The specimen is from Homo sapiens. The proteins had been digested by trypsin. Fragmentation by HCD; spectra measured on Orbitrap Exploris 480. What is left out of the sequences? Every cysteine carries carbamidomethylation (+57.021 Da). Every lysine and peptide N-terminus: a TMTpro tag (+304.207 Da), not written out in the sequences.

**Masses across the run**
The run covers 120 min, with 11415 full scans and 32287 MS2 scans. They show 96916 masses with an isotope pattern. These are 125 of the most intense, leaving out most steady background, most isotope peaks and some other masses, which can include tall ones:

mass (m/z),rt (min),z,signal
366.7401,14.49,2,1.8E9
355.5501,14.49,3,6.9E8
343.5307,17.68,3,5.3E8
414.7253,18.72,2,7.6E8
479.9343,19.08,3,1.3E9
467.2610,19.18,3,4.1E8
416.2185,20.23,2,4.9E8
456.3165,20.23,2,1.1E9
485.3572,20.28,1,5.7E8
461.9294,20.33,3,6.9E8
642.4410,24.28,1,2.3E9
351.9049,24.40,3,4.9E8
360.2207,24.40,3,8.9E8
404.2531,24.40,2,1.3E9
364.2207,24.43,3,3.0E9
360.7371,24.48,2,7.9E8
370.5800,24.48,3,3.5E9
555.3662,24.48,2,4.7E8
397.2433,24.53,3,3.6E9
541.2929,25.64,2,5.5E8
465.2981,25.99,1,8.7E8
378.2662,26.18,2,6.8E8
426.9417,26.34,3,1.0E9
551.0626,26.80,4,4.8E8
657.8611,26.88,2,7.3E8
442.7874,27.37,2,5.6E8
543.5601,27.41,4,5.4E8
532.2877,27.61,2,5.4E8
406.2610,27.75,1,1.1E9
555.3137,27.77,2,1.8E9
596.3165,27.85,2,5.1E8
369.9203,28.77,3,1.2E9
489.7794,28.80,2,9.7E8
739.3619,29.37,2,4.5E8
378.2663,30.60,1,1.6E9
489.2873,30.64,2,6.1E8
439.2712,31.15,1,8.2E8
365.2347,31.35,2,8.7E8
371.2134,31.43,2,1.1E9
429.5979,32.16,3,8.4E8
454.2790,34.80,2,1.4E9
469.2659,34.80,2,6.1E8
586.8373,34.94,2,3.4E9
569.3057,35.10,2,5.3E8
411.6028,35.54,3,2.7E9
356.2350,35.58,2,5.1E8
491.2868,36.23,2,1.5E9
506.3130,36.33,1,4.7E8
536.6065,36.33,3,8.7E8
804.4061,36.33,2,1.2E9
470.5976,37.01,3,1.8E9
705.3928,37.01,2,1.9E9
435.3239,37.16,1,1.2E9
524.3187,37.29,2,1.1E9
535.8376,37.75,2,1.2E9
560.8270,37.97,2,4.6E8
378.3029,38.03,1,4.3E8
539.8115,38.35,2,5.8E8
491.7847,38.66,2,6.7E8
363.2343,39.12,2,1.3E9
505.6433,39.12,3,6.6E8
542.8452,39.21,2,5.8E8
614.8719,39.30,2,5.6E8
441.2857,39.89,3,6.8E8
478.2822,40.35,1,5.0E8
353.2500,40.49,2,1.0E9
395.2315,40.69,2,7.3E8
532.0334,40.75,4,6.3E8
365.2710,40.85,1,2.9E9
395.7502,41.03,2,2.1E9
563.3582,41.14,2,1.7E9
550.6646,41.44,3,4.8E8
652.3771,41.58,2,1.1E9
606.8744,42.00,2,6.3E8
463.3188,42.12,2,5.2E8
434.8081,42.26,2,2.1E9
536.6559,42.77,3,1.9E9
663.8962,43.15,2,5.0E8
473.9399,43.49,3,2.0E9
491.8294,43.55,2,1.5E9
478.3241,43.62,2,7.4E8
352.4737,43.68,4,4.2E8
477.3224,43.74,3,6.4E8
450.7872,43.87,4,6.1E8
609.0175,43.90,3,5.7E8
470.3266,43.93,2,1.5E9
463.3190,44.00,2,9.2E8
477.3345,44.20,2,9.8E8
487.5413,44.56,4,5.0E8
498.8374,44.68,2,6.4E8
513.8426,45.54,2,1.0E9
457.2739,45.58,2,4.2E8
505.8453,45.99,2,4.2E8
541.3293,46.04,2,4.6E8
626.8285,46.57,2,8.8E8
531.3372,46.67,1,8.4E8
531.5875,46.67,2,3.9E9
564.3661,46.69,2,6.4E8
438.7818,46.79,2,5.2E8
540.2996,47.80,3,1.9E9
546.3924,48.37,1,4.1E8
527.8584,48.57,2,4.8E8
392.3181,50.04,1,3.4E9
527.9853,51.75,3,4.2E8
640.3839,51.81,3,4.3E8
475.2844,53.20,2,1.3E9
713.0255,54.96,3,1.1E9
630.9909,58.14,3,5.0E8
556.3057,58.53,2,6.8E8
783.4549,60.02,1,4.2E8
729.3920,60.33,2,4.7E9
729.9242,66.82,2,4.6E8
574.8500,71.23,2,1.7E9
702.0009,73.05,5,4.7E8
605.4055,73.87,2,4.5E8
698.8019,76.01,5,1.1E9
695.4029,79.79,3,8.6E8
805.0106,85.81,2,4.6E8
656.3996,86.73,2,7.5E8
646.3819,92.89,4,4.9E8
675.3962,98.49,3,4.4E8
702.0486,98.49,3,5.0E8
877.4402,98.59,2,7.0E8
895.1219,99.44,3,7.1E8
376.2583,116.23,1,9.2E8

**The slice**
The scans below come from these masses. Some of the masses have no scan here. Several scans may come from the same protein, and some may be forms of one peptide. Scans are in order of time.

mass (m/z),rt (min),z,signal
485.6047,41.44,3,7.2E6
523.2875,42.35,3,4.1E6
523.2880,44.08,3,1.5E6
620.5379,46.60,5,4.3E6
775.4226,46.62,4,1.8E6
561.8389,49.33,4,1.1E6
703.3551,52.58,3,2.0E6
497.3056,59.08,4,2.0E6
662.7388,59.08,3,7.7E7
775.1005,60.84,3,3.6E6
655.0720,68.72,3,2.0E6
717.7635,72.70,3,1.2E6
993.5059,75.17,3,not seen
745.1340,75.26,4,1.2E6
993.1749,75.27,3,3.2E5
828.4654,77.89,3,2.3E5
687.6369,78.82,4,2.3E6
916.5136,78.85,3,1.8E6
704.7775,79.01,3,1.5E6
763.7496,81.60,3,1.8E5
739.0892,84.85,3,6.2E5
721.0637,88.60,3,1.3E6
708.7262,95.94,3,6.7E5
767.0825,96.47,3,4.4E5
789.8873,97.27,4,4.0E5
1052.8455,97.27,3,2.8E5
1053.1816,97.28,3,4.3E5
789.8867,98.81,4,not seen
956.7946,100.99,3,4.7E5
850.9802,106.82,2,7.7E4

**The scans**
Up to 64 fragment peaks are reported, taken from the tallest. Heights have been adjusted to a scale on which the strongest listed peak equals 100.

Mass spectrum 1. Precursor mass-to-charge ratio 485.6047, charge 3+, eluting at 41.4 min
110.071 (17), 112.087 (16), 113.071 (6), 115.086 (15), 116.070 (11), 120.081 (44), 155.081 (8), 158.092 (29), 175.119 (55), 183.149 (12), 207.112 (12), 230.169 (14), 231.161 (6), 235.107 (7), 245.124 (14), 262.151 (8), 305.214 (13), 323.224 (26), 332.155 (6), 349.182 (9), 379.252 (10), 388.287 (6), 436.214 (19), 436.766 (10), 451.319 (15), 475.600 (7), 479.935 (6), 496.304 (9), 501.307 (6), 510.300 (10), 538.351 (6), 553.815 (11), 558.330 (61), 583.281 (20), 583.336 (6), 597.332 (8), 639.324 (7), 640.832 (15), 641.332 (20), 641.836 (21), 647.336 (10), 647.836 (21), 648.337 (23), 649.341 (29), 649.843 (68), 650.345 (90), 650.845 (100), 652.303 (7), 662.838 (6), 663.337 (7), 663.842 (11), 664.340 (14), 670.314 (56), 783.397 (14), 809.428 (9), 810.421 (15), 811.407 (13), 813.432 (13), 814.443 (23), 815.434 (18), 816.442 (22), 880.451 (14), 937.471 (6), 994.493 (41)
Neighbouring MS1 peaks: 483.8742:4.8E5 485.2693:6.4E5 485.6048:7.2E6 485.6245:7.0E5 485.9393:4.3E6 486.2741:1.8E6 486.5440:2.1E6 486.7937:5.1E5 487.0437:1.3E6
Ion assignments: b3-NH3 at 558.330, y6 at 670.314, y1 at 175.119, immonium F at 120.081, y10 at 994.493, y1-NH3 at 158.092, y5 at 583.281, y4 at 436.214, immonium R-NH3 at 112.087, y7 at 783.397, y8 at 880.451, y2-NH3 at 245.124, cleaved tag at 305.214, b8++ at 553.815, b6++ at 436.766, b7++ at 510.300, y3 at 349.182, b9++ at 597.332, y2 at 262.151, y6-H2O at 652.303, y3-NH3 at 332.155, b2-NH3 at 501.307, b1++ at 231.161, y9 at 937.471
Proposed peptide: RGGPISFSSSR
Probability correct: 99%
Protein: Myosin-10 (MYH10, P35580)

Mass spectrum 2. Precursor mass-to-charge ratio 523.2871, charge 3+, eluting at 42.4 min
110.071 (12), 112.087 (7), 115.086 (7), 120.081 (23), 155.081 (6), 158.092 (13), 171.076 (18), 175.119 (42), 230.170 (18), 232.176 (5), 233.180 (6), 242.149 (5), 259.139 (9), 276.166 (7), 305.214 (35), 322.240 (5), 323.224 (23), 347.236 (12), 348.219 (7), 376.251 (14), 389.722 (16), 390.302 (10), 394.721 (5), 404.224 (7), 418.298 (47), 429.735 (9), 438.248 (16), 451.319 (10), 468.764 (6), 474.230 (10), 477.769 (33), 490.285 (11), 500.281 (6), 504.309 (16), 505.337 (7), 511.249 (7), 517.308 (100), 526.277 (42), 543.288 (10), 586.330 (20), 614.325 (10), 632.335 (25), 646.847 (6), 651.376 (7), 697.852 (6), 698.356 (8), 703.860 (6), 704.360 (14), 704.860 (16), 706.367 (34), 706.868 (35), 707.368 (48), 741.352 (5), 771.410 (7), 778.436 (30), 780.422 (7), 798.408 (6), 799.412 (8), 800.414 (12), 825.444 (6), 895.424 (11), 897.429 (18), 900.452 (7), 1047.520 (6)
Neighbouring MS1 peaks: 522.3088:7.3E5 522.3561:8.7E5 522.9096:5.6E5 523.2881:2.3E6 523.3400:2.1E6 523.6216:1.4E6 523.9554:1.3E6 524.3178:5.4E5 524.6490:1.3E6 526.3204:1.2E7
Ion assignments: y4 at 517.308, y1 at 175.119, b6++ at 526.277, cleaved tag at 305.214, y5 at 632.335, immonium F at 120.081, b2 at 504.309, b1 at 376.251, y1-NH3 at 158.092, y5-H2O at 614.325, y2-NH3 at 259.139, y6-NH3 at 771.410, y7-NH3 at 900.452, y3 at 404.224, immonium R-NH3 at 112.087, b4 at 780.422, y2 at 276.166, b3 at 651.376, y8-NH3 at 1047.520, b5++ at 468.764, y4-NH3 at 500.281, b8++ at 646.847, y6++ at 394.721
Proposed peptide: AQFERDLQTR
Probability correct: 99%
Protein: Myosin-10 (MYH10, P35580)

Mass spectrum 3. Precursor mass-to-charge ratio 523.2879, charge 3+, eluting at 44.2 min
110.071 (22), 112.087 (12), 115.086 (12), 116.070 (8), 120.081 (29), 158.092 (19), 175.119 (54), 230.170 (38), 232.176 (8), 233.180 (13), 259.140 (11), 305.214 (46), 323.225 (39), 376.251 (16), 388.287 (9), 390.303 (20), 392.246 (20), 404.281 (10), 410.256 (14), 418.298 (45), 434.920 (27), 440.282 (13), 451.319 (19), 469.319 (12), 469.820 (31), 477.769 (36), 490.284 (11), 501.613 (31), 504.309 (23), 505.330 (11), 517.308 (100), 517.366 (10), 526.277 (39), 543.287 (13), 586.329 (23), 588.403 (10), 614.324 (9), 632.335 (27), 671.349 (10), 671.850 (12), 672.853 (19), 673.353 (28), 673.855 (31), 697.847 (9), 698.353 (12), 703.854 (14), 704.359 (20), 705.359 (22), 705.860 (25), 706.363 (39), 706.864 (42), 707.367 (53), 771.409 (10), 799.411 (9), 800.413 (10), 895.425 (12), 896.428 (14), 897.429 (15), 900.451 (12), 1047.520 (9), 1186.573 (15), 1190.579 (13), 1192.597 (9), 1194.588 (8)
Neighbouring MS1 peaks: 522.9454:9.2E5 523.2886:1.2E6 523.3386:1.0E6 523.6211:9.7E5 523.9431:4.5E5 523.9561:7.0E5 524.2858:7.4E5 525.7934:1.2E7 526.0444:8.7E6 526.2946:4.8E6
Same precursor as scan 2, but 2 min later. Shared peaks include that scan's b1, b2, b6++, y1, y4 and y5.
Ion assignments: y4 at 517.308, y1 at 175.119, cleaved tag at 305.214, b6++ at 526.277, immonium F at 120.081, y5 at 632.335, b2 at 504.309, y1-NH3 at 158.092, b1 at 376.251, immonium R-NH3 at 112.087, y7-NH3 at 900.451, y2-NH3 at 259.140, y6-NH3 at 771.409, y8-NH3 at 1047.520, y5-H2O at 614.324, y9 at 1192.597
Proposed peptide: AQFERDLQTR
Probability correct: 99%
Protein: Myosin-10 (MYH10, P35580)

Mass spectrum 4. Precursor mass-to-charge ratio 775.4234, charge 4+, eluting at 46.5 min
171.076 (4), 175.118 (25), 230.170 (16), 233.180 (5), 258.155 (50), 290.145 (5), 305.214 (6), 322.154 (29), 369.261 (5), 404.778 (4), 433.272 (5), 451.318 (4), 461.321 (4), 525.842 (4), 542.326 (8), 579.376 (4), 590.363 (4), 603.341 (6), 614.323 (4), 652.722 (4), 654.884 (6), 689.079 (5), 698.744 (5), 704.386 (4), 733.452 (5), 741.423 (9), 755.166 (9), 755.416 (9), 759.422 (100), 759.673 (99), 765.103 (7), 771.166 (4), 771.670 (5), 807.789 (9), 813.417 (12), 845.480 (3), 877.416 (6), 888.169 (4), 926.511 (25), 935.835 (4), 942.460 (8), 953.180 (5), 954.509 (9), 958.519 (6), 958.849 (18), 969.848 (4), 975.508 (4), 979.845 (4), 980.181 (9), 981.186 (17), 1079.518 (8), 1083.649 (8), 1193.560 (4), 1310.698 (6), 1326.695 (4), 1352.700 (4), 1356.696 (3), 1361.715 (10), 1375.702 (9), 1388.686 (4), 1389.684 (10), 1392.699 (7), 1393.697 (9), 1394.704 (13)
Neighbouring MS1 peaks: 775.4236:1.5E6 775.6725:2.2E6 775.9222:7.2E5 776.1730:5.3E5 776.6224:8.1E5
Ion assignments: precursor-CH4SO++++ at 759.422, precursor-CH4SO++++ M+1 at 759.673, y2-CH4SO at 258.155, y2 at 322.154, b16+++ at 926.511, y1 at 175.118, y7-CH4SO at 813.417, b11+++ at 741.423, b13+++ at 807.789, y8-CH4SO at 942.460, y9-CH4SO at 1079.518, b12+++ at 765.103, b6++ at 654.884, cleaved tag at 305.214, y7 at 877.416, b1++ at 369.261, b5++ at 590.363, b3++ at 461.321, precursor-NH3++++ at 771.166, b9+++ at 652.722, b15+++ at 888.169, b2++ at 404.778, y10-CH4SO at 1193.560, b4++ at 525.842, y5-CH4SO at 614.323, b14+++ at 845.480
Proposed peptide: KALEEETKNHEAQIQDM[Oxidation]R
Probability correct: 99%
Protein: Myosin-10 (MYH10, P35580)

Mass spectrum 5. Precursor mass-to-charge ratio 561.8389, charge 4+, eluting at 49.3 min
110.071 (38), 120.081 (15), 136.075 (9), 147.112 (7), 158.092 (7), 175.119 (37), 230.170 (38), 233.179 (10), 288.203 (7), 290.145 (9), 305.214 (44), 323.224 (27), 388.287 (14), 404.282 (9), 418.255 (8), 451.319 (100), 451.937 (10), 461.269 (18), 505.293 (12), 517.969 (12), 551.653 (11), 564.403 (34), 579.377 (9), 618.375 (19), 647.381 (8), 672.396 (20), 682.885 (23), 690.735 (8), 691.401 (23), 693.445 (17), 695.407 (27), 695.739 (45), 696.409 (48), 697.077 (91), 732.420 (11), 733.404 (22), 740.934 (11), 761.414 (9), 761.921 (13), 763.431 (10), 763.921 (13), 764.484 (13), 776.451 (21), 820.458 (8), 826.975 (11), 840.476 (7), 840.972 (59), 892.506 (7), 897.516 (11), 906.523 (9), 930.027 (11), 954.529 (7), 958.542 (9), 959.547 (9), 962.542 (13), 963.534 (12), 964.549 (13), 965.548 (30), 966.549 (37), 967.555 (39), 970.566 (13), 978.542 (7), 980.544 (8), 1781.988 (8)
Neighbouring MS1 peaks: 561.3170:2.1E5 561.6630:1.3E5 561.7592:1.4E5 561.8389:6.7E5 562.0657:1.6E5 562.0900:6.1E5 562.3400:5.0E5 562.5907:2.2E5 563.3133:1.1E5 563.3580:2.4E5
Ion assignments: y1 at 451.319, b9++ at 840.972, cleaved tag at 305.214, y2 at 564.403, b6-NH3++ at 682.885, b6++ at 691.401, b8++ at 776.451, b6+++ at 461.269, y3 at 693.445, y4 at 764.484, b8+++ at 517.969, b7++ at 740.934, b7-NH3++ at 732.420, b10++ at 897.516, b5+++ at 418.255
Proposed peptide: TKREQ[Deamidated]EVAELK
Probability correct: 95%
Protein: Myosin-10 (MYH10, P35580)

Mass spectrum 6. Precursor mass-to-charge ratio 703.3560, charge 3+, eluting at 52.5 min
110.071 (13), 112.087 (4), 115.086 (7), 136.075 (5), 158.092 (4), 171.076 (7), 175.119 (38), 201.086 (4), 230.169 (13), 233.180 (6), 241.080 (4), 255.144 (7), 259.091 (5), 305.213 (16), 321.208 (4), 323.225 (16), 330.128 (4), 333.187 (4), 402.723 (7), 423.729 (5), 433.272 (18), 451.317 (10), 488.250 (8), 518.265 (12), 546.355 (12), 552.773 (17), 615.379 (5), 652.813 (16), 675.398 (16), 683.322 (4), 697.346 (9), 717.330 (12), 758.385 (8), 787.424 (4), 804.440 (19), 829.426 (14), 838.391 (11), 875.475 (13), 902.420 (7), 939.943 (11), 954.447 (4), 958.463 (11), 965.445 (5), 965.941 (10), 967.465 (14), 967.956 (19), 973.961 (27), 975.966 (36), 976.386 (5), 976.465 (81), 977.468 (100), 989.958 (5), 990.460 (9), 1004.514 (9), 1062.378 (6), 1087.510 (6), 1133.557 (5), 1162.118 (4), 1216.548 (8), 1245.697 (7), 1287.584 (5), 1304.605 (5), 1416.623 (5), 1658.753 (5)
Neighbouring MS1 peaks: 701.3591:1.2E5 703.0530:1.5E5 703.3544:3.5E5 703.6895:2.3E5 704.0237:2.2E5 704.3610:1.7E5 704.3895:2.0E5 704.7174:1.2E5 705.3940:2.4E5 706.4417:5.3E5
Ion assignments: y1 at 175.119, b4 at 804.440, b1 at 433.272, y10++ at 552.773, y12++ at 652.813, cleaved tag at 305.213, b3 at 675.398, y8-NH3 at 829.426, b15++ at 967.465, b5 at 875.475, b2 at 546.355, y13++ at 717.330, y5 at 518.265, y15++ at 838.391, y9-NH3 at 958.463, b6 at 1004.514, precursor-H2O+++ at 697.346, y7-NH3 at 758.385, y11-NH3 at 1216.548, y9++ at 488.250, y10-NH3 at 1087.510, y8++ at 423.729, y13-NH3 at 1416.623, y12-NH3 at 1287.584, b7 at 1133.557, y15-NH3 at 1658.753, y12 at 1304.605, y3 at 333.187, b4-NH3 at 787.424, immonium R-NH3 at 112.087, y1-NH3 at 158.092, int EEA at 330.128
Proposed peptide: QLEEAEEEATRANASR
Probability correct: 99%
Protein: Myosin-10 (MYH10, P35580)

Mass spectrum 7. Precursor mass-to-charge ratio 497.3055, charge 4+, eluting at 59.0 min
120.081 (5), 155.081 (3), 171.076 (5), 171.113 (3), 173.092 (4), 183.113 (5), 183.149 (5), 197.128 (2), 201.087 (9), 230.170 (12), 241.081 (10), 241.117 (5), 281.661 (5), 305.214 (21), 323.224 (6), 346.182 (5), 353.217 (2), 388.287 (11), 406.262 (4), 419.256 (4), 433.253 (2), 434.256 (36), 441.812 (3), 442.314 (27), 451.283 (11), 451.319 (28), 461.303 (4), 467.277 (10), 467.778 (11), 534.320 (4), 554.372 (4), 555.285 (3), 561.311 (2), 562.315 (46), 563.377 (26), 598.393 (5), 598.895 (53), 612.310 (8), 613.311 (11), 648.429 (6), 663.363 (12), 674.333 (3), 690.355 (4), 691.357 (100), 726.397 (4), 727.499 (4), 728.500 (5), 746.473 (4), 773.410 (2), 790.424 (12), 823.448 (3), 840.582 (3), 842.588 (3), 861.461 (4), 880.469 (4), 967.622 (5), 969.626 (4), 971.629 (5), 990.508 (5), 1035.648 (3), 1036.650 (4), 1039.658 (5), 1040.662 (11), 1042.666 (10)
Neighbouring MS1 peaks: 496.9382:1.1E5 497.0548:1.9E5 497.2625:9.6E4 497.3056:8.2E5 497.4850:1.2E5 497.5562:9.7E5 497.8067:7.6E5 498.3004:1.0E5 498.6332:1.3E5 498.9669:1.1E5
Ion assignments: b3 at 691.357, y5++ at 598.895, b2 at 562.315, b1 at 434.256, y1 at 451.319, y2++ at 442.314, y4++ at 563.377, cleaved tag at 305.214, b4 at 790.424, a3 at 663.363, int AE at 201.087, y6++ at 648.429, b6 at 990.508, b5 at 861.461, a1 at 406.262, int AE-CO at 173.092, int AELK at 746.473, a2 at 534.320, y4-H2O++ at 554.372, int VA at 171.113, b3-NH3 at 674.333
Proposed peptide: EQEVAELKK
Probability correct: 99%
Protein: Myosin-10 (MYH10, P35580)

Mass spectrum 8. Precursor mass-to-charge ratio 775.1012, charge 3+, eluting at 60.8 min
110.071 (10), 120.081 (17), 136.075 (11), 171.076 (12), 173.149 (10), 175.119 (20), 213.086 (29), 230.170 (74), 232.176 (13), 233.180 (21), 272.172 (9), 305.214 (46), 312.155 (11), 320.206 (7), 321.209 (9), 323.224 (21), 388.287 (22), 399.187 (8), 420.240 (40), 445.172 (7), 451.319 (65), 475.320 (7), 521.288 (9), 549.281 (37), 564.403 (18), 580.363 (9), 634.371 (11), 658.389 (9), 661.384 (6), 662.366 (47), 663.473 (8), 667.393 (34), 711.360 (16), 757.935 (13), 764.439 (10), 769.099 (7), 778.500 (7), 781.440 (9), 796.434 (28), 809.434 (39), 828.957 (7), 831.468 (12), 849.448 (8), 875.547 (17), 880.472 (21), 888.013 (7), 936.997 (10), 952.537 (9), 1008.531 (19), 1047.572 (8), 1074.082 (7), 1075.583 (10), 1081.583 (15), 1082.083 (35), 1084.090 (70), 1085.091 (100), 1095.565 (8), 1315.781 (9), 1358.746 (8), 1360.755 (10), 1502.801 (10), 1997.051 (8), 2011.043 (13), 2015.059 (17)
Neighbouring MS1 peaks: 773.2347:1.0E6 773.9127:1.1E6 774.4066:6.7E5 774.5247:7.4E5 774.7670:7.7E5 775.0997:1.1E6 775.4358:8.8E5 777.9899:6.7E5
Ion assignments: y1 at 451.319, b3 at 662.366, cleaved tag at 305.214, b1 at 420.240, b4 at 809.434, b2 at 549.281, y3 at 667.393, y4 at 796.434, b5 at 880.472, b6 at 1008.531, immonium F at 120.081, y8++ at 757.935, y9++ at 831.468, a3 at 634.371, b11++ at 936.997, b8++ at 764.439, a2 at 521.288, y6 at 1315.781, y6++ at 658.389, y11++ at 952.537, a4 at 781.440, y2 at 580.363, b7 at 1095.565, precursor-H2O+++ at 769.099, b9++ at 828.957, y10++ at 888.013
Proposed peptide: DEIFAQSKESEK
Probability correct: 99%
Protein: Myosin-10 (MYH10, P35580)

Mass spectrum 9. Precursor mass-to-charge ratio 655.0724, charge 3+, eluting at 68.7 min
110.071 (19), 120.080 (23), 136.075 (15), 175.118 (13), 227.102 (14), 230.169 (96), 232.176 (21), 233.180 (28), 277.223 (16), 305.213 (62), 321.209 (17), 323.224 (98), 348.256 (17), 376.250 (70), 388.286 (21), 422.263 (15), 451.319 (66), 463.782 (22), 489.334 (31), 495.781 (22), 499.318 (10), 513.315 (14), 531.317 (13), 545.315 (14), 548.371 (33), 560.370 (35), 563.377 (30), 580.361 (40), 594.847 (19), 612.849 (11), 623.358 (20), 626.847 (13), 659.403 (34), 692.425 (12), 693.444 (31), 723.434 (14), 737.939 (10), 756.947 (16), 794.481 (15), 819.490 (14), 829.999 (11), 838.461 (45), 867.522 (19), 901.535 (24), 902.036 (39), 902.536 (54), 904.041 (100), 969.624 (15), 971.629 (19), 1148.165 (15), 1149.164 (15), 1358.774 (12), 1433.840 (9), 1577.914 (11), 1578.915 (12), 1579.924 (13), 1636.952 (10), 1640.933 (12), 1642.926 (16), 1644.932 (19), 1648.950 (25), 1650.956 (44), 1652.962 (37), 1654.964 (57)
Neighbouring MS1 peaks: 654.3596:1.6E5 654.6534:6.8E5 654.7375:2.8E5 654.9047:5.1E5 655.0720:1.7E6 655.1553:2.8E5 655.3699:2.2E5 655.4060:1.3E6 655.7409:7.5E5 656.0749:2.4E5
Ion assignments: b1 at 376.250, y1 at 451.319, cleaved tag at 305.213, b5 at 838.461, y2 at 580.361, b3 at 560.370, b2 at 489.334, y3 at 693.444, y4++ at 563.377, a1 at 348.256, b8++ at 756.947, immonium Y at 136.075, y8++ at 794.481, b4 at 723.434, b7++ at 692.425, y7++ at 737.939
Proposed peptide: ALAYDKLEK
Probability correct: 99%
Protein: Myosin-10 (MYH10, P35580)

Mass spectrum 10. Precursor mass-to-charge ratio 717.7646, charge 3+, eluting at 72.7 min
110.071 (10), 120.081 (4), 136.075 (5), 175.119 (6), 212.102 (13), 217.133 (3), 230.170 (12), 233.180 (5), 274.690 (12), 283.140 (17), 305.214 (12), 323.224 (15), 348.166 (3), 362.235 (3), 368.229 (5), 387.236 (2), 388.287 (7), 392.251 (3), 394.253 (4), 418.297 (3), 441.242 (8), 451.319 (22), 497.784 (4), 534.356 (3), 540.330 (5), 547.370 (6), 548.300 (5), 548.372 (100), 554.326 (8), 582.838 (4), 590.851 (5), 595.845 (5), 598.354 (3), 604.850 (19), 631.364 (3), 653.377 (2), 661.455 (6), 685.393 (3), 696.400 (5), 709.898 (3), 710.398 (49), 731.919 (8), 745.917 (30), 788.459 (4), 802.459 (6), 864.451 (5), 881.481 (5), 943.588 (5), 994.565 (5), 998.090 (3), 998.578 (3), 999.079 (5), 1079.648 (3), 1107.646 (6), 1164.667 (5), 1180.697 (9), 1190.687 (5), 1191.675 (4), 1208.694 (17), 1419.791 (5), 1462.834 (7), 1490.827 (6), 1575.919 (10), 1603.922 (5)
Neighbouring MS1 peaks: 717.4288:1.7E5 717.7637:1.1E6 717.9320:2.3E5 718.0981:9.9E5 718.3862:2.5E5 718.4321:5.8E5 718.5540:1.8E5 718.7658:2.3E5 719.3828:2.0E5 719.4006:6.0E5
Ion assignments: y2 at 548.372, b9++ at 710.398, b10++ at 745.917, y1 at 451.319, b7++ at 604.850, int PNA at 283.140, b7 at 1208.694, int PN at 212.102, y2++ at 274.690, cleaved tag at 305.214, a11 at 1575.919, a7 at 1180.697, b6++ at 554.326, b4++ at 441.242, a10 at 1462.834, b11++ at 802.459, y3 at 661.455, b6 at 1107.646, b10 at 1490.827, b7-H2O at 1190.687, y6 at 943.588, b11 at 1603.922, b7-H2O++ at 595.845, immonium Y at 136.075, b9 at 1419.791, b4-NH3 at 864.451, b5 at 994.565, b4 at 881.481, b5++ at 497.784, b7-NH3 at 1191.675, a6 at 1079.648, b8++ at 653.377
Proposed peptide: QRYEILTPNAIPK
Probability correct: 99%
Protein: Myosin-10 (MYH10, P35580) (or a close relative)

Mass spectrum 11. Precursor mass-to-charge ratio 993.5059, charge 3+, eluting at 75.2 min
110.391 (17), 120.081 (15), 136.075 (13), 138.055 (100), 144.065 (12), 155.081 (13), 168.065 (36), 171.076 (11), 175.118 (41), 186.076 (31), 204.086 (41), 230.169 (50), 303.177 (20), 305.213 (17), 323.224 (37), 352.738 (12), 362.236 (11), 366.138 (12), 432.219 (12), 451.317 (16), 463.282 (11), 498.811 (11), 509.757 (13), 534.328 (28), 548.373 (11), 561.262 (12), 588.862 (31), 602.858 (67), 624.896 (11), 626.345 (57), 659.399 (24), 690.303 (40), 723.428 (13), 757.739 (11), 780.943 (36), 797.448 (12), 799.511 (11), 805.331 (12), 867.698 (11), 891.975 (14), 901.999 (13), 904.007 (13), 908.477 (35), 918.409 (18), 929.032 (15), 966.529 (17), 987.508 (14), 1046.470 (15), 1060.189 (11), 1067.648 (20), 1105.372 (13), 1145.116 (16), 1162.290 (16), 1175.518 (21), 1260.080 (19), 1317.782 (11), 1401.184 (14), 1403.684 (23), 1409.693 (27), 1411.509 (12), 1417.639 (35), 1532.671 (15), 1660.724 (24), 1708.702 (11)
Ion assignments: b5++ at 602.858, y1 at 175.118, y6 at 690.303, b8++ at 780.943, y12 at 1417.639, b4++ at 534.328, y14 at 1660.724, b6++ at 659.399, y10 at 1175.518, y3 at 303.177, b4 at 1067.648, y8 at 918.409, cleaved tag at 305.213, b11++ at 966.529, y9 at 1046.470, y13 at 1532.671, precursor-NH3+++ at 987.508, b10++ at 901.999, b7++ at 723.428, y5 at 561.262, y4 at 432.219, y7 at 805.331, b3++ at 498.811, b6 at 1317.782
Proposed peptide: KMQAHIQDLEEQLDEEEGAR selected as M+1
Probability correct: 99%
Protein: Myosin-10 (MYH10, P35580)

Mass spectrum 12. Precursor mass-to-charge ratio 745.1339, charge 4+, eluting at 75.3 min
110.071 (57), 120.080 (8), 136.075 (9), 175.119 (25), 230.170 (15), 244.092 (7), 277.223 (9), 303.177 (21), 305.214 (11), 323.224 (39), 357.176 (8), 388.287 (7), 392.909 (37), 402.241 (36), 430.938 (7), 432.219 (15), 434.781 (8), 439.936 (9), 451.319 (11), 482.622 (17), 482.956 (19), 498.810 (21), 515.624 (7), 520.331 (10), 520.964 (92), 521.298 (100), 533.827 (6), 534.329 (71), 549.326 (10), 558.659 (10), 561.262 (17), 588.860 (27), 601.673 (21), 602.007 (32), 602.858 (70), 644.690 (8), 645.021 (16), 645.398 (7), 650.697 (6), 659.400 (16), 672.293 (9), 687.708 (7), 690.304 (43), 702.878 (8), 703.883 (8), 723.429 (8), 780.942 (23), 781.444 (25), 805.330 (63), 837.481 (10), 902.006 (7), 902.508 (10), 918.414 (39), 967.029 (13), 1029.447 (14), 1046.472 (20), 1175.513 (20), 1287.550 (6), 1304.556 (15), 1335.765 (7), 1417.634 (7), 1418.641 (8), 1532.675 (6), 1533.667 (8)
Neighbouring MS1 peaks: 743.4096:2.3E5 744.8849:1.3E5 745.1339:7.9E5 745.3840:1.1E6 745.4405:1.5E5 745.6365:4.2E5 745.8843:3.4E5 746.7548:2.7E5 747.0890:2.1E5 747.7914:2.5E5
Ion assignments: b8+++ M+1 at 521.298, b8+++ at 520.964, b4++ at 534.329, b5++ at 602.858, y7 at 805.330, immonium H at 110.071, y6 at 690.304, y8 at 918.414, b5+++ at 402.241, b10+++ M+1 at 602.007, b8++ M+1 at 781.444, y1 at 175.119, b8++ at 780.942, y3 at 303.177, b3++ at 498.810, b10+++ at 601.673, y9 at 1046.472, y10 at 1175.513, b7+++ M+1 at 482.956, y5 at 561.262, b7+++ at 482.622, b6++ at 659.400, b11+++ M+1 at 645.021, y11 at 1304.556, y4 at 432.219, y9-NH3 at 1029.447, cleaved tag at 305.214, b10++ M+1 at 902.508, b9+++ at 558.659, b9++ at 837.481, b6+++ at 439.936, y6-H2O at 672.293, int IQD at 357.176, b7++ at 723.429, b11+++ at 644.690, b2++ at 434.781, y12 M+1 at 1418.641, y13 M+1 at 1533.667, b10++ at 902.006, int QD at 244.092, y12 at 1417.634, y13 at 1532.675
Proposed peptide: KMQAHIQDLEEQLDEEEGAR
Probability correct: 99%
Protein: Myosin-10 (MYH10, P35580)

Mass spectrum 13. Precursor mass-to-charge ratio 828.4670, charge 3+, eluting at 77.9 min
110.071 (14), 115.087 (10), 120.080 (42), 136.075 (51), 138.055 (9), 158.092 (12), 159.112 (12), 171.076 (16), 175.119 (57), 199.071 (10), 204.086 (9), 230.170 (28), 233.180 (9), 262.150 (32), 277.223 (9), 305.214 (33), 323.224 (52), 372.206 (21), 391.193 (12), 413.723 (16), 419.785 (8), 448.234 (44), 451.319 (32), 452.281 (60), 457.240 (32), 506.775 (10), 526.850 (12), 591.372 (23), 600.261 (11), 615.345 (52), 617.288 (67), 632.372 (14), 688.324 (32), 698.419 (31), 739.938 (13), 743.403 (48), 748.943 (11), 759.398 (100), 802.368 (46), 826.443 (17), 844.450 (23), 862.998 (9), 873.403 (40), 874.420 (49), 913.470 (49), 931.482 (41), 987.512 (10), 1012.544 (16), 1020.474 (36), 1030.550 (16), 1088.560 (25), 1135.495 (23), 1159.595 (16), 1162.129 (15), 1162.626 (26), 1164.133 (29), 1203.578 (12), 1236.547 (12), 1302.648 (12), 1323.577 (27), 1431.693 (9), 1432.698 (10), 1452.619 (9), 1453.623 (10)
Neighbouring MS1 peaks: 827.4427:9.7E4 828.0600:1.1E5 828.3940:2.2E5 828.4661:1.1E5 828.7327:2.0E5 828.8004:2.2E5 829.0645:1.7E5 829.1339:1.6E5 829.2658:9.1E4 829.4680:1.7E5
Ion assignments: y7 at 759.398, y1 at 175.119, y8 at 874.420, cleaved tag at 305.214, b7++ at 698.419, y10 at 1088.560, b5++ at 591.372, b8-H2O++ at 739.938, y11 at 1203.578, y1-NH3 at 158.092, y12 at 1302.648, b4++ at 526.850, b8++ at 748.943, y9 at 987.512, y13 M+1 at 1432.698, b10++ at 862.998, y13 at 1431.693, b2++ at 419.785
Proposed peptide: KTTLQ[Deamidated]VDTLN[Deamidated]AELAAER
Probability correct: 99%
Protein: Myosin-10 (MYH10, P35580)

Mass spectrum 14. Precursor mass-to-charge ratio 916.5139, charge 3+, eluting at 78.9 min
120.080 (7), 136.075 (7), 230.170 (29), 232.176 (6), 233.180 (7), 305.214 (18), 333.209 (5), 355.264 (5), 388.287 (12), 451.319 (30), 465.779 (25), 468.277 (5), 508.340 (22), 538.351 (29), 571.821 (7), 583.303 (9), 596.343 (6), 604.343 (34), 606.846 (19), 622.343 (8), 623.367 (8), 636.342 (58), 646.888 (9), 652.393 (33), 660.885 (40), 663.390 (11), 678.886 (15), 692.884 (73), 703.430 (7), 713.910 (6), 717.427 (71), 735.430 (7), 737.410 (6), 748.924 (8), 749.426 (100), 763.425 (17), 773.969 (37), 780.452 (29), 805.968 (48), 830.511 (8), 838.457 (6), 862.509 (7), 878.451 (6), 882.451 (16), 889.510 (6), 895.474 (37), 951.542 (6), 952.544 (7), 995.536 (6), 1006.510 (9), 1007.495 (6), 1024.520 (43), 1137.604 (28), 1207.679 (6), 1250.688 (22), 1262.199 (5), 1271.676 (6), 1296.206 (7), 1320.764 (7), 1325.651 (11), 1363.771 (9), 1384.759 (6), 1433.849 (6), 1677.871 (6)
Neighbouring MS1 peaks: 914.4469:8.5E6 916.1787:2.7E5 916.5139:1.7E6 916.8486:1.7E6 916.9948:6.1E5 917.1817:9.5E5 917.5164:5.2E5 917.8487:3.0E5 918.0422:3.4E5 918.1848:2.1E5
Ion assignments: b7++ at 749.426, b6++ at 692.884, b5++ at 636.342, b8++ at 805.968, y6 at 1024.520, y5 at 895.474, y3 at 652.393, y1 at 451.319, y2 at 538.351, y4 at 780.452, y7 at 1137.604, y8 at 1250.688, cleaved tag at 305.214, y4-NH3 at 763.425, y6-H2O at 1006.510, y9 at 1363.771, b9++ at 862.509, b6-CH4SO at 1320.764, b4++ at 571.821, b7-CH4SO at 1433.849, y6-NH3 at 1007.495, y5-NH3 at 878.451, b5-CH4SO at 1207.679, b5 at 1271.676, b6 at 1384.759
Proposed peptide: KM[Oxidation]EEEILLLEDQNSK
Probability correct: 99%
Protein: Myosin-10 (MYH10, P35580)

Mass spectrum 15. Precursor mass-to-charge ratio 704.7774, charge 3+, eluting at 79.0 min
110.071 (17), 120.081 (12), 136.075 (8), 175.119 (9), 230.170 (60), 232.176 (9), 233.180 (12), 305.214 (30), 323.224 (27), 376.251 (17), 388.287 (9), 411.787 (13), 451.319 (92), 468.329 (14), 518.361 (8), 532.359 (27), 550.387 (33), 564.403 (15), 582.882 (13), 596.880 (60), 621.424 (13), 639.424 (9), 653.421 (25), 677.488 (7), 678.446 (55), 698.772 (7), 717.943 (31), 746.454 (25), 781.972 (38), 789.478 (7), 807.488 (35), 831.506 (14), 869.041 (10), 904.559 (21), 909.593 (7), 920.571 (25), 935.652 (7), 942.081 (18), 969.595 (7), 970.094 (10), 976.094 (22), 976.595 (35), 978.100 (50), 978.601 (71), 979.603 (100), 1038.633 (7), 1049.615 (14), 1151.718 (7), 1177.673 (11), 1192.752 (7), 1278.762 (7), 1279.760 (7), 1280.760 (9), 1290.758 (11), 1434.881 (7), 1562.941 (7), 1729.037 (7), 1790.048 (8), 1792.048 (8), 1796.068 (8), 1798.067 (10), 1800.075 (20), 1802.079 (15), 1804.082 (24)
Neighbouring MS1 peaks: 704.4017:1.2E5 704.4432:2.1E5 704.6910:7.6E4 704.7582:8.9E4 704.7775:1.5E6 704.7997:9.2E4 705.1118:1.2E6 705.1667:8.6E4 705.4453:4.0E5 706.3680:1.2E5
Ion assignments: none
Proposed peptide: unknown

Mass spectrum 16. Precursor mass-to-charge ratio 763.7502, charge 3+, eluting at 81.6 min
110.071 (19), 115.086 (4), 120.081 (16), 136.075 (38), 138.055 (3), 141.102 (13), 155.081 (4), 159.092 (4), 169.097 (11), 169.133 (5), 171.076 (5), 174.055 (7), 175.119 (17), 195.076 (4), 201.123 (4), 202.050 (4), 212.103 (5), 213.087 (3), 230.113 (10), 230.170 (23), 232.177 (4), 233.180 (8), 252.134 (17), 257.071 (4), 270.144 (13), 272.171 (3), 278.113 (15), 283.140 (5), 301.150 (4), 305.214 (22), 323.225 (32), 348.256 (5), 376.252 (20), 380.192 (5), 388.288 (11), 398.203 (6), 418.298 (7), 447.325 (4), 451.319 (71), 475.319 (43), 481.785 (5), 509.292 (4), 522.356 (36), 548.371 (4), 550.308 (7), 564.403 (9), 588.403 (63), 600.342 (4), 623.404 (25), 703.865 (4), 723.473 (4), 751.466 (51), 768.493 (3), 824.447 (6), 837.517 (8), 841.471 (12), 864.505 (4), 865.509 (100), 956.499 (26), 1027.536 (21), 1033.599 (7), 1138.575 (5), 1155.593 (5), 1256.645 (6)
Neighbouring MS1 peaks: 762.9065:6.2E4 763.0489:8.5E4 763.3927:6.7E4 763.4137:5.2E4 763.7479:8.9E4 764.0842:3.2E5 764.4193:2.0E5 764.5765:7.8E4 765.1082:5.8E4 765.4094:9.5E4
Ion assignments: b5 at 865.509, y1 at 451.319, b3 at 588.403, b4 at 751.466, b2 at 475.319, immonium Y at 136.075, y2 at 522.356, y5 at 956.499, y3 at 623.404, cleaved tag at 305.214, y6 at 1027.536, b1 at 376.252, int PAT-H2O at 252.134, int YN at 278.113, int PA-CO at 141.102, int PAT at 270.144, y4 at 841.471, int PA at 169.097, int TQ at 230.113, a5 at 837.517, b7 at 1033.599, y8 at 1256.645, y4-NH3 at 824.447, int PATQ at 398.203, y7-NH3 at 1138.575, int NPA at 283.140, int NP at 212.103, y7 at 1155.593, a1 at 348.256, a4 at 723.473, a2 at 447.325, int ATQ at 301.150, y10-H2O++ at 703.865, immonium W at 159.092
Proposed peptide: AVIYNPATQADW[Dioxidation]TAK
Probability correct: 90%
Protein: Myosin-10 (MYH10, P35580)

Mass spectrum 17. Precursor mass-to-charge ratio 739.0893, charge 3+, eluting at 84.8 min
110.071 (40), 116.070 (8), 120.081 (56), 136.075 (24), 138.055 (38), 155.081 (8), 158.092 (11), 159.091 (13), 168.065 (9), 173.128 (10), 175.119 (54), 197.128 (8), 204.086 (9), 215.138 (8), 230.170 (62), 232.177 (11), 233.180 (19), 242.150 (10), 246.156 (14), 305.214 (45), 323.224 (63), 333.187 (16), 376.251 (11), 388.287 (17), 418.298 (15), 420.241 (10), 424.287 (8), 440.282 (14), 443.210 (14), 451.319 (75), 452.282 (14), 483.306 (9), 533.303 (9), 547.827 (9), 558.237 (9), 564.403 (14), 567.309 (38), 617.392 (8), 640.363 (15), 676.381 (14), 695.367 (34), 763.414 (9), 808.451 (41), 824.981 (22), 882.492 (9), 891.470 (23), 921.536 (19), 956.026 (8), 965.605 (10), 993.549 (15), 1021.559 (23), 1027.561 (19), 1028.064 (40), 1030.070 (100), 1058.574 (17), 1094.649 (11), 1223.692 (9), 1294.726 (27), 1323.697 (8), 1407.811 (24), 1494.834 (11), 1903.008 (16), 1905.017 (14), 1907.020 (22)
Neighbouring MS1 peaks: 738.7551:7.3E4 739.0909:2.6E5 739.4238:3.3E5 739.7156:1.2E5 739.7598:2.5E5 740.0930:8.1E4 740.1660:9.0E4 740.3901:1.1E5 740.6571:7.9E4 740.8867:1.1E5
Ion assignments: immonium F at 120.081, y1 at 175.119, cleaved tag at 305.214, b4 at 808.451, b2 at 567.309, b3 at 695.367, y9 at 1294.726, y10 at 1407.811, y12++ at 824.981, b5 at 921.536, y3 at 333.187, b1 at 452.282, int LAEE at 443.210, y2 at 246.156, y7 at 1094.649, y1-NH3 at 158.092, y6 at 965.605, y8 at 1223.692, y5 at 533.303, y13++ at 882.492, y7++ at 547.827, y6++ at 483.306, a1 at 424.287
Proposed peptide: FDQLLAEEKSISAR
Probability correct: 99%
Protein: Myosin-10 (MYH10, P35580)

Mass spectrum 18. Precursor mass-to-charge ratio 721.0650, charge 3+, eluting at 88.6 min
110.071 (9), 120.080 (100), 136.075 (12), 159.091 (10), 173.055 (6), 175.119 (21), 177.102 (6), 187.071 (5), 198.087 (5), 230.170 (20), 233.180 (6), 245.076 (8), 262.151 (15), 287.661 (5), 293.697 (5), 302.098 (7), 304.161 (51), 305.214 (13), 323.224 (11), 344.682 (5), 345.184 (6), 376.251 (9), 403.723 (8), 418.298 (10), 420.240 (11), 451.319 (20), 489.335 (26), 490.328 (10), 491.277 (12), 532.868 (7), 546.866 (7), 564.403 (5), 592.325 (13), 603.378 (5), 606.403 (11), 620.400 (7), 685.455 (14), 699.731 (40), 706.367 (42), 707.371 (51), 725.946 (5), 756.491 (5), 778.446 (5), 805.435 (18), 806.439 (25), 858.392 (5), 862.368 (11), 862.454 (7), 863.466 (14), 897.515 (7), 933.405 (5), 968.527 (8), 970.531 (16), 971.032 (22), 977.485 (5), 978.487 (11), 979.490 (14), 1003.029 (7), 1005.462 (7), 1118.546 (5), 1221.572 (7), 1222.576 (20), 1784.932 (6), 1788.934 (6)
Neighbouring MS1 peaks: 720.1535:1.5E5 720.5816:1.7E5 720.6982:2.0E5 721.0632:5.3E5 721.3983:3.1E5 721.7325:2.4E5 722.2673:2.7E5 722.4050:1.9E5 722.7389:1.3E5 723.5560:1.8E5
Ion assignments: immonium F at 120.080, y2 at 304.161, precursor-CH4SO+++ at 699.731, y1 at 175.119, cleaved tag at 305.214, b1 at 418.298, b3++ at 490.328, b4++ at 546.866, y8-CH4SO at 1005.462, b5++ at 620.400, y9-CH4SO at 1118.546, y7-CH4SO at 858.392
Proposed peptide: LKEIFM[Oxidation]QVEDER
Probability correct: 98%
Protein: Myosin-10 (MYH10, P35580)

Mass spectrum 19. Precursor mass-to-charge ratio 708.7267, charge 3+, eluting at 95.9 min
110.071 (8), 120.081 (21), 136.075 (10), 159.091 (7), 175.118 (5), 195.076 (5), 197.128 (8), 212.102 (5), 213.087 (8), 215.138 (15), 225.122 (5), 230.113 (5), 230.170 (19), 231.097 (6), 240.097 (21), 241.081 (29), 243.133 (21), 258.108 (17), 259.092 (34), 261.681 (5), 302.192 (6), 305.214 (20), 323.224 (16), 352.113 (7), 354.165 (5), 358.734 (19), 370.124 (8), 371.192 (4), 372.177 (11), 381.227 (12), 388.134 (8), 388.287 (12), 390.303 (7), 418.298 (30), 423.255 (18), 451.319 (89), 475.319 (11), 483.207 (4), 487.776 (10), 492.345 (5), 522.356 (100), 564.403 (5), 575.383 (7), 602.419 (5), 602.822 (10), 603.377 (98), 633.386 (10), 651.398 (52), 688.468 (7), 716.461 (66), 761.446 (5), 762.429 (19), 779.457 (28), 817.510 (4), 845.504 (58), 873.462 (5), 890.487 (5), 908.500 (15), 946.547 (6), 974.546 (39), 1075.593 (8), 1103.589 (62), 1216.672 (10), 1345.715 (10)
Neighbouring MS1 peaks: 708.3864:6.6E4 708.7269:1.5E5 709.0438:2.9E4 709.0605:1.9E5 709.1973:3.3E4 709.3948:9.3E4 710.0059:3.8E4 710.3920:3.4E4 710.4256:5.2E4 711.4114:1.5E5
Ion assignments: y2 at 522.356, b3 at 603.377, y1 at 451.319, b4 at 716.461, b7 at 1103.589, b5 at 845.504, y3 at 651.398, b6 at 974.546, int EE at 259.092, b1 at 418.298, int EE-H2O at 241.081, y4 at 779.457, int LE at 243.133, int EQ-H2O at 240.097, cleaved tag at 305.214, y4-NH3 at 762.429, int EQ at 258.108, y5 at 908.500, int LE-CO at 215.138, y4-H2O++ at 381.227, b2 at 475.319, int LEE at 372.177, b8 at 1216.672, y3-H2O at 633.386, b9 at 1345.715, int EEQ[Deamidated] at 388.134, a7 at 1075.593, int EEQ[Deamidated]-H2O at 370.124, a3 at 575.383, a1 at 390.303, a4 at 688.468, int EE-CO at 231.097, a6 at 946.547, y2++ at 261.681, y4-H2O at 761.446, int LE-H2O at 225.122, int EQ-CO at 230.113, y5-H2O at 890.487, int LEE-H2O at 354.165, a5 at 817.510, int QLE at 371.192
Proposed peptide: IGQLEEQ[Deamidated]LEQEAK
Probability correct: 99%
Protein: Myosin-10 (MYH10, P35580)

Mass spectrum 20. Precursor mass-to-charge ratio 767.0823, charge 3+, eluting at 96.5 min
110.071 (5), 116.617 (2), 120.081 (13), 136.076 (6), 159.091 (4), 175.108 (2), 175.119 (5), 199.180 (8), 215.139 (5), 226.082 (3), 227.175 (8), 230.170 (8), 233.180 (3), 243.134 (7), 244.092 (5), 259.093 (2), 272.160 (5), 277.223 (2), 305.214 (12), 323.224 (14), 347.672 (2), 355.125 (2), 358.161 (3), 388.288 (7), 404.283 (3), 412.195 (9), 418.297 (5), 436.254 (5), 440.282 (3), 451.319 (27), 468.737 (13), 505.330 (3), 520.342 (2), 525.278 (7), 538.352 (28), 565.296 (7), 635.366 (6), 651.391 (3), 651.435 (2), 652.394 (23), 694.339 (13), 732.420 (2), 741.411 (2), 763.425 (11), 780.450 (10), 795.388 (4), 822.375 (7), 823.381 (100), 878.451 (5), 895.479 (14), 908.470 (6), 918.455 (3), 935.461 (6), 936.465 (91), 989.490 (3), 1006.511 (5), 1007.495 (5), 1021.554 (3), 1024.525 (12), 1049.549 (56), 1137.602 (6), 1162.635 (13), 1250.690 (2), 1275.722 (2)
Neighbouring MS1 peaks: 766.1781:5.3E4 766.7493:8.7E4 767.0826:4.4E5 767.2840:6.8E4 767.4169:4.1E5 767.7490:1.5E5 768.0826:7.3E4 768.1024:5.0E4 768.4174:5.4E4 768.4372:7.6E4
Against scan 14, this peptide measures about 448.29 Da lighter. Shared peaks include that scan's y1, y2, y3, y4, y5, y6, y7 and y8. Moved by the same mass: that scan's b5 to 823.381 (b4 here), b6 to 936.465 (b5 here).
Ion assignments: b4 at 823.381, b5 at 936.465, b6 at 1049.549, y2 at 538.352, y1 at 451.319, y3 at 652.394, y5 at 895.479, b7 at 1162.635, b3 at 694.339, cleaved tag at 305.214, y6 at 1024.525, y4-NH3 at 763.425, y4 at 780.450, int IL at 227.175, int IL-CO at 199.180, b2 at 565.296, int EI at 243.134, y3-NH3 at 635.366, a5 at 908.470, y7 at 1137.602, y6-H2O at 1006.511, y5-NH3 at 878.451, b1 at 436.254, int DQ at 244.092, int EI-CO at 215.139, y6-NH3 at 1007.495, a4 at 795.388, b5-H2O at 918.455, int LED at 358.161, a6 at 1021.554, b8 at 1275.722, y2-H2O at 520.342, int EE at 259.093, y8 at 1250.690
Proposed peptide: MEEEILLLEDQNSK
Probability correct: 99%
Protein: Myosin-10 (MYH10, P35580)

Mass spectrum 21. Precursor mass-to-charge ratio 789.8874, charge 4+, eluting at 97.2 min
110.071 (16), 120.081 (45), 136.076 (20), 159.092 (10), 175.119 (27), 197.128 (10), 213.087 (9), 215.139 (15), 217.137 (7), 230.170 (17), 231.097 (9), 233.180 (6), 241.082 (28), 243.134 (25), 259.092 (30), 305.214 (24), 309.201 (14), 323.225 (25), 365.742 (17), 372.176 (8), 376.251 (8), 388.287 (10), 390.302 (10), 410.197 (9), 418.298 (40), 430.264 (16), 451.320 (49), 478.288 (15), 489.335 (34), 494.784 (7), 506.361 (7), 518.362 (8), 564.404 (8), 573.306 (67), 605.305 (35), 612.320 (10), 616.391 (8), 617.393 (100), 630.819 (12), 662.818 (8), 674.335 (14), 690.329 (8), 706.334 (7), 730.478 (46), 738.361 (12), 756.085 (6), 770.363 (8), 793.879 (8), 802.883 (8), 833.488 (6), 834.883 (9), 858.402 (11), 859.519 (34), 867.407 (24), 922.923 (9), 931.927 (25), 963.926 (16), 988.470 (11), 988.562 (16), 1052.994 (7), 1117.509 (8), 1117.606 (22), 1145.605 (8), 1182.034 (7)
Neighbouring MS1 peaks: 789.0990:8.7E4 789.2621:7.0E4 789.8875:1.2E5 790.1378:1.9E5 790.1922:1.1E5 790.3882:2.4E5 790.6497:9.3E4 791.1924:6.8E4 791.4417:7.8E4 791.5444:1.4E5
Ion assignments: b3 at 617.393, y9-CH4SO++ at 573.306, b4 at 730.478, immonium F at 120.081, b1 at 418.298, y9++ at 605.305, b5 at 859.519, b2 at 489.335, int EE at 259.092, int EE-H2O at 241.082, y1 at 175.119, y15-CH4SO++ at 931.927, int LE at 243.134, cleaved tag at 305.214, b7 at 1117.606, y15++ at 963.926, b6 at 988.562, int LE-CO at 215.139, y3 at 478.288, y11-CH4SO++ at 674.335, y10-CH4SO++ at 630.819, y12-CH4SO++ at 738.361, a1 at 390.302, y13++ at 834.883, int EE-CO at 231.097, y13-CH4SO++ at 802.883, y9-CH4SO at 1145.605, y12++ at 770.363, y5-NH3 at 690.329, y10++ at 662.818, int LEE at 372.176, y11++ at 706.334
Proposed peptide: IAQLEEELEEEQSN[Deamidated]M[Oxidation]ELLNDRFR
Probability correct: 98%
Protein: Myosin-10 (MYH10, P35580)

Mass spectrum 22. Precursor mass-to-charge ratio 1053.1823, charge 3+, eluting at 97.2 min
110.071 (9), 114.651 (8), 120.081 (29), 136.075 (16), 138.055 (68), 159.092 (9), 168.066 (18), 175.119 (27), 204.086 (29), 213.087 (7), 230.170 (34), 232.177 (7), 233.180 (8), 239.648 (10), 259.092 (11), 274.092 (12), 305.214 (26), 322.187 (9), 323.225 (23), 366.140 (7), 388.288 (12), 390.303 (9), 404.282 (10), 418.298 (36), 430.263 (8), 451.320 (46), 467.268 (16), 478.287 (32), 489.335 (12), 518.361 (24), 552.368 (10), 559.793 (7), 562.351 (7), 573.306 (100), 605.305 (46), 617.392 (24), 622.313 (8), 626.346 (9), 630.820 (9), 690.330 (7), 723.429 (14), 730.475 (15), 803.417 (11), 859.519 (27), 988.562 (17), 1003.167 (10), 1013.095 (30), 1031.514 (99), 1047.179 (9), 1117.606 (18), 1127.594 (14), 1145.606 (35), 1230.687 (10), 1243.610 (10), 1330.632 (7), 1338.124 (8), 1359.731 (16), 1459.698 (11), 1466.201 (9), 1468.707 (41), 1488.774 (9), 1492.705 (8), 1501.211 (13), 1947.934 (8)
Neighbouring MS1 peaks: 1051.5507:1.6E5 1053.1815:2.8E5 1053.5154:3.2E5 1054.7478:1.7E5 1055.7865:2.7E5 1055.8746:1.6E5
Ion assignments: y9-CH4SO++ at 573.306, precursor-CH4SO+++ at 1031.514, y9++ at 605.305, b1 at 418.298, y9-CH4SO at 1145.606, y3 at 478.287, immonium F at 120.081, y1 at 175.119, b5 at 859.519, cleaved tag at 305.214, b3 at 617.392, b7 at 1117.606, b6 at 988.562, y7++ at 467.268, b9 at 1359.731, b4 at 730.475, b2 at 489.335, y6-NH3 at 803.417, y3++ at 239.648, b8 at 1230.687, y2 at 322.187, precursor-NH3+++ at 1047.179, b10 at 1488.774, a1 at 390.303, b14 at 1947.934, y5-NH3 at 690.330
Proposed peptide: IAQLEEELEEEQSN[Deamidated]M[Oxidation]ELLNDRFR selected as M+1
Probability correct: 90%
Protein: Myosin-10 (MYH10, P35580)

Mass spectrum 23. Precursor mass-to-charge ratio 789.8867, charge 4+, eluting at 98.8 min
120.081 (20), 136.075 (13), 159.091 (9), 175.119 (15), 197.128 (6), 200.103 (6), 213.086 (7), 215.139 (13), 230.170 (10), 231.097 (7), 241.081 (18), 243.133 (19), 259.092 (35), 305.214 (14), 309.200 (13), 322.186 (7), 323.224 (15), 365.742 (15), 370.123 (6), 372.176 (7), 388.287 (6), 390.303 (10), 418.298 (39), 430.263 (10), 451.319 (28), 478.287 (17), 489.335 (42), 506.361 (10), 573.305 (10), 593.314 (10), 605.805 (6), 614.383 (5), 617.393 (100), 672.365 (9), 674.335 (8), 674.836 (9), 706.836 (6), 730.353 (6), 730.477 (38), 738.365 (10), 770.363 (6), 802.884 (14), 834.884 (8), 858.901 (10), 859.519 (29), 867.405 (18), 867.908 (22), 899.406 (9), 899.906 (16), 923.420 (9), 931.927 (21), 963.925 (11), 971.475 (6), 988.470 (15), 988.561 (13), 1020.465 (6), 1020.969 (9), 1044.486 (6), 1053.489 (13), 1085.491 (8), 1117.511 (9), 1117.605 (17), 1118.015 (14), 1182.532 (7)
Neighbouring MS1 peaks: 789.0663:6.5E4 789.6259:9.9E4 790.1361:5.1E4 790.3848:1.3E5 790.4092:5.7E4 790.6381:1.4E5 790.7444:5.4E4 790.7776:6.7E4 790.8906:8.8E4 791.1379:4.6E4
Ion assignments: b3 at 617.393, b2 at 489.335, b1 at 418.298, b4 at 730.477, int EE at 259.092, b5 at 859.519, y14-CH4SO++ M+1 at 867.908, y15-CH4SO++ at 931.927, immonium F at 120.081, int LE at 243.133, int EE-H2O at 241.081, y14-CH4SO++ at 867.405, b7 at 1117.605, y3 at 478.287, y14++ M+1 at 899.906, y16-CH4SO++ at 988.470, y1 at 175.119, y13-CH4SO++ at 802.884, cleaved tag at 305.214, int LE-CO at 215.139, b6 at 988.561, y15++ at 963.925, y12-CH4SO++ at 738.365, y4 at 593.314, a1 at 390.303, y14++ at 899.406, y16++ M+1 at 1020.969, y13++ at 834.884, y2 at 322.186, int EE-CO at 231.097, int LEE at 372.176, y16++ at 1020.465, int AQ at 200.103, y12++ at 770.363
Proposed peptide: IAQLEEELEEEQSNM[Oxidation]ELLN[Deamidated]DRFR
Probability correct: 45%
Other candidates: IAQLEEELEEEQSN[Deamidated]M[Oxidation]ELLNDRFR, 25%; IAQLEEELEEEQ[Deamidated]SNM[Oxidation]ELLNDRFR, 20%
Protein: Myosin-10 (MYH10, P35580)

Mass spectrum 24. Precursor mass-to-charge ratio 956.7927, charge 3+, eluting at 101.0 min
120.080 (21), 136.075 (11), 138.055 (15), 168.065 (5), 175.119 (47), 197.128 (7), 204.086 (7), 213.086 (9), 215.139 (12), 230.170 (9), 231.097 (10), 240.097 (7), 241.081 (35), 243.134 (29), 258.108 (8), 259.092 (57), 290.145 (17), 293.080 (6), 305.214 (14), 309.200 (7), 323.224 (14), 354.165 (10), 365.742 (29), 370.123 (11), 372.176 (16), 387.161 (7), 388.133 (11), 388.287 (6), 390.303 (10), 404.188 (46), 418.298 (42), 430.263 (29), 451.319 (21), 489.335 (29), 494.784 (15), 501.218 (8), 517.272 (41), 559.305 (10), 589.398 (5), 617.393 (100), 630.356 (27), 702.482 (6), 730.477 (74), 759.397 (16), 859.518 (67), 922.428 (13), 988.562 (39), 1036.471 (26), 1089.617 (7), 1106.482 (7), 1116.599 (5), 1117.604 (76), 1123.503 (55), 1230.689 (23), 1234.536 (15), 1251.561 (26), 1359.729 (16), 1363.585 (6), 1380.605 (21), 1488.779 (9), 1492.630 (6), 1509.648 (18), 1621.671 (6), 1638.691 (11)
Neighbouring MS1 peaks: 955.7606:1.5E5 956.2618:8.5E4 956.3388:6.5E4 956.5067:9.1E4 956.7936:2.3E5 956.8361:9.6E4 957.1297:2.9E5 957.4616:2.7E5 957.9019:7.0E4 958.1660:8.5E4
Against scan 21, the neutral mass is about 288.16 Da lighter. Recurring here: scan 21's b1, b2, b3, b4, b5, b6, b7 and y1.
Ion assignments: b3 at 617.393, b7 at 1117.604, b4 at 730.477, b5 at 859.518, int EE at 259.092, y9 at 1123.503, y1 at 175.119, y3 at 404.188, b1 at 418.298, y4 at 517.272, b6 at 988.562, int EE-H2O at 241.081, int LE at 243.134, b2 at 489.335, y5 at 630.356, y8 at 1036.471, y10 at 1251.561, b8 at 1230.689, y11 at 1380.605, y12 at 1509.648, y2 at 290.145, y6 at 759.397, int LEE at 372.176, b9 at 1359.729, y10-NH3 at 1234.536, cleaved tag at 305.214, y7 at 922.428, int LE-CO at 215.139, int EEE at 388.133, int EEE-H2O at 370.123, y13 at 1638.691, int LEE-H2O at 354.165, a1 at 390.303, int EE-CO at 231.097, b10 at 1488.779, int LEEE at 501.218, int EQ at 258.108, y3-NH3 at 387.161, y9-NH3 at 1106.482, int EQ-H2O at 240.097, int M[Dioxidation]E at 293.080, y11-NH3 at 1363.585, y12-NH3 at 1492.630, y13-NH3 at 1621.671, a4 at 702.482, a3 at 589.398
Proposed peptide: IAQLEEELEEEQSNM[Dioxidation]ELLNDR
Probability correct: 90%
Protein: Myosin-10 (MYH10, P35580)

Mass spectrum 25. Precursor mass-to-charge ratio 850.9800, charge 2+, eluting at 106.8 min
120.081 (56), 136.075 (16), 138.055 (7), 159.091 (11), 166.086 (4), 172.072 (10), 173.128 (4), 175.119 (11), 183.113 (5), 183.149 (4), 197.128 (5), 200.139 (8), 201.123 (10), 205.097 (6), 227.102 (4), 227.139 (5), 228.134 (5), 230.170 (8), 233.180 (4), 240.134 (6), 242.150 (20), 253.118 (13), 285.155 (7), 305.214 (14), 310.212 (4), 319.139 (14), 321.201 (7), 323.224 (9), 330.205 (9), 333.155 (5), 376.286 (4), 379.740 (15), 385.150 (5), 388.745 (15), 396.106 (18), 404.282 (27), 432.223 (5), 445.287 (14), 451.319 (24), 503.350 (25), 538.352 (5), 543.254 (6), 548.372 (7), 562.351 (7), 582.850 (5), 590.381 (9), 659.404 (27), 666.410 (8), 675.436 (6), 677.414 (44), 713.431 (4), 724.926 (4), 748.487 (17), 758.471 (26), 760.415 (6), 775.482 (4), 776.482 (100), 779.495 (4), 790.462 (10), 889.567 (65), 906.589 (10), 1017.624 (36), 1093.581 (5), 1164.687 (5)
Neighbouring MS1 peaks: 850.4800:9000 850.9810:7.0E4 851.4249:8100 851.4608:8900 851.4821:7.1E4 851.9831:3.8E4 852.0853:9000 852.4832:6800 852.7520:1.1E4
Ion assignments: b5 at 776.482, b6 at 889.567, immonium F at 120.081, b4 at 677.414, b7 at 1017.624, b4-H2O at 659.404, b1 at 404.282, b5-H2O at 758.471, b2 at 503.350, int LQ at 242.150, a5 at 748.487, int FGN at 319.139, cleaved tag at 305.214, y2 at 253.118, int IS at 201.123, int GN at 172.072, b3 at 590.381, int NI-CO at 200.139, int GNI at 285.155, int FG at 205.097, int IS-H2O at 183.113, b8 at 1164.687, int NI at 228.134, int FGNI at 432.223, int QFG at 333.155, a1 at 376.286, y1 at 166.086, int IS-CO at 173.128
Proposed peptide: VVSSVLQFGNISF
Probability correct: 99%
Protein: Myosin-10 (MYH10, P35580)

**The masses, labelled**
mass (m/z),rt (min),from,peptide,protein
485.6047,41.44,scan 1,RGGPISFSSSR,MYH10
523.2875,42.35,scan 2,AQFERDLQTR,MYH10
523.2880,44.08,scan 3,AQFERDLQTR,MYH10
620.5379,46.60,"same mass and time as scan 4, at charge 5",KALEEETKNHEAQIQDM[Oxidation]R,MYH10
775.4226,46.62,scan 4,KALEEETKNHEAQIQDM[Oxidation]R,MYH10
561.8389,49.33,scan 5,TKREQ[Deamidated]EVAELK,MYH10
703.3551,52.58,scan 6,QLEEAEEEATRANASR,MYH10
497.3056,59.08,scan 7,EQEVAELKK,MYH10
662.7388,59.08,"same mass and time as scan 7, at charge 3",EQEVAELKK,MYH10
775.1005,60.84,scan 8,DEIFAQSKESEK,MYH10
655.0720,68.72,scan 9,ALAYDKLEK,MYH10
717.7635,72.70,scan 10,QRYEILTPNAIPK,MYH10 (or a close relative)
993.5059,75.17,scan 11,KMQAHIQDLEEQLDEEEGAR selected as M+1,MYH10
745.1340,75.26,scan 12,KMQAHIQDLEEQLDEEEGAR,MYH10
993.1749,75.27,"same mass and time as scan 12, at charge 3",KMQAHIQDLEEQLDEEEGAR,MYH10
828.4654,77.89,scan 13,KTTLQ[Deamidated]VDTLN[Deamidated]AELAAER,MYH10
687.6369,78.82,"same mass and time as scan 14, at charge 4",KM[Oxidation]EEEILLLEDQNSK,MYH10
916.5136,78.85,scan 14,KM[Oxidation]EEEILLLEDQNSK,MYH10
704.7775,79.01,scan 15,unlabelled,-
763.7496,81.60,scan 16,AVIYNPATQADW[Dioxidation]TAK,MYH10
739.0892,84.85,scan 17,FDQLLAEEKSISAR,MYH10
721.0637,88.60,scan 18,LKEIFM[Oxidation]QVEDER,MYH10
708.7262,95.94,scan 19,IGQLEEQ[Deamidated]LEQEAK,MYH10
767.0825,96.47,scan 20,MEEEILLLEDQNSK,MYH10
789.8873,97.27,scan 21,IAQLEEELEEEQSN[Deamidated]M[Oxidation]ELLNDRFR,MYH10
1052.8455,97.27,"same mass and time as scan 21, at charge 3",IAQLEEELEEEQSN[Deamidated]M[Oxidation]ELLNDRFR,MYH10
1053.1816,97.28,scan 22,IAQLEEELEEEQSN[Deamidated]M[Oxidation]ELLNDRFR selected as M+1,MYH10
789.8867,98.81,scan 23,IAQLEEELEEEQSNM[Oxidation]ELLN[Deamidated]DRFR (site uncertain),MYH10
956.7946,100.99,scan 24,IAQLEEELEEEQSNM[Dioxidation]ELLNDR,MYH10
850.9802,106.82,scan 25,VVSSVLQFGNISF,MYH10

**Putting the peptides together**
- Scans 1, 2, 3, 4, 5, 6, 7, 8, 9, 10, 11, 12, 13, 14, 16, 17, 18, 19, 20, 21, 22, 23, 24 and 25: 20 peptides of Myosin-10 (MYH10, P35580). These scans cover residues 19-33, 349-361, 726-738, 947-966, 982-996, 1170-1198, 1412-1420, 1453-1466, 1574-1583, 1669-1680, 1738-1777, 1823-1835, 1851-1862, 1885-1900 and 1930-1940 of its 1976 residues. 1 of the peptides could also come from a close relative.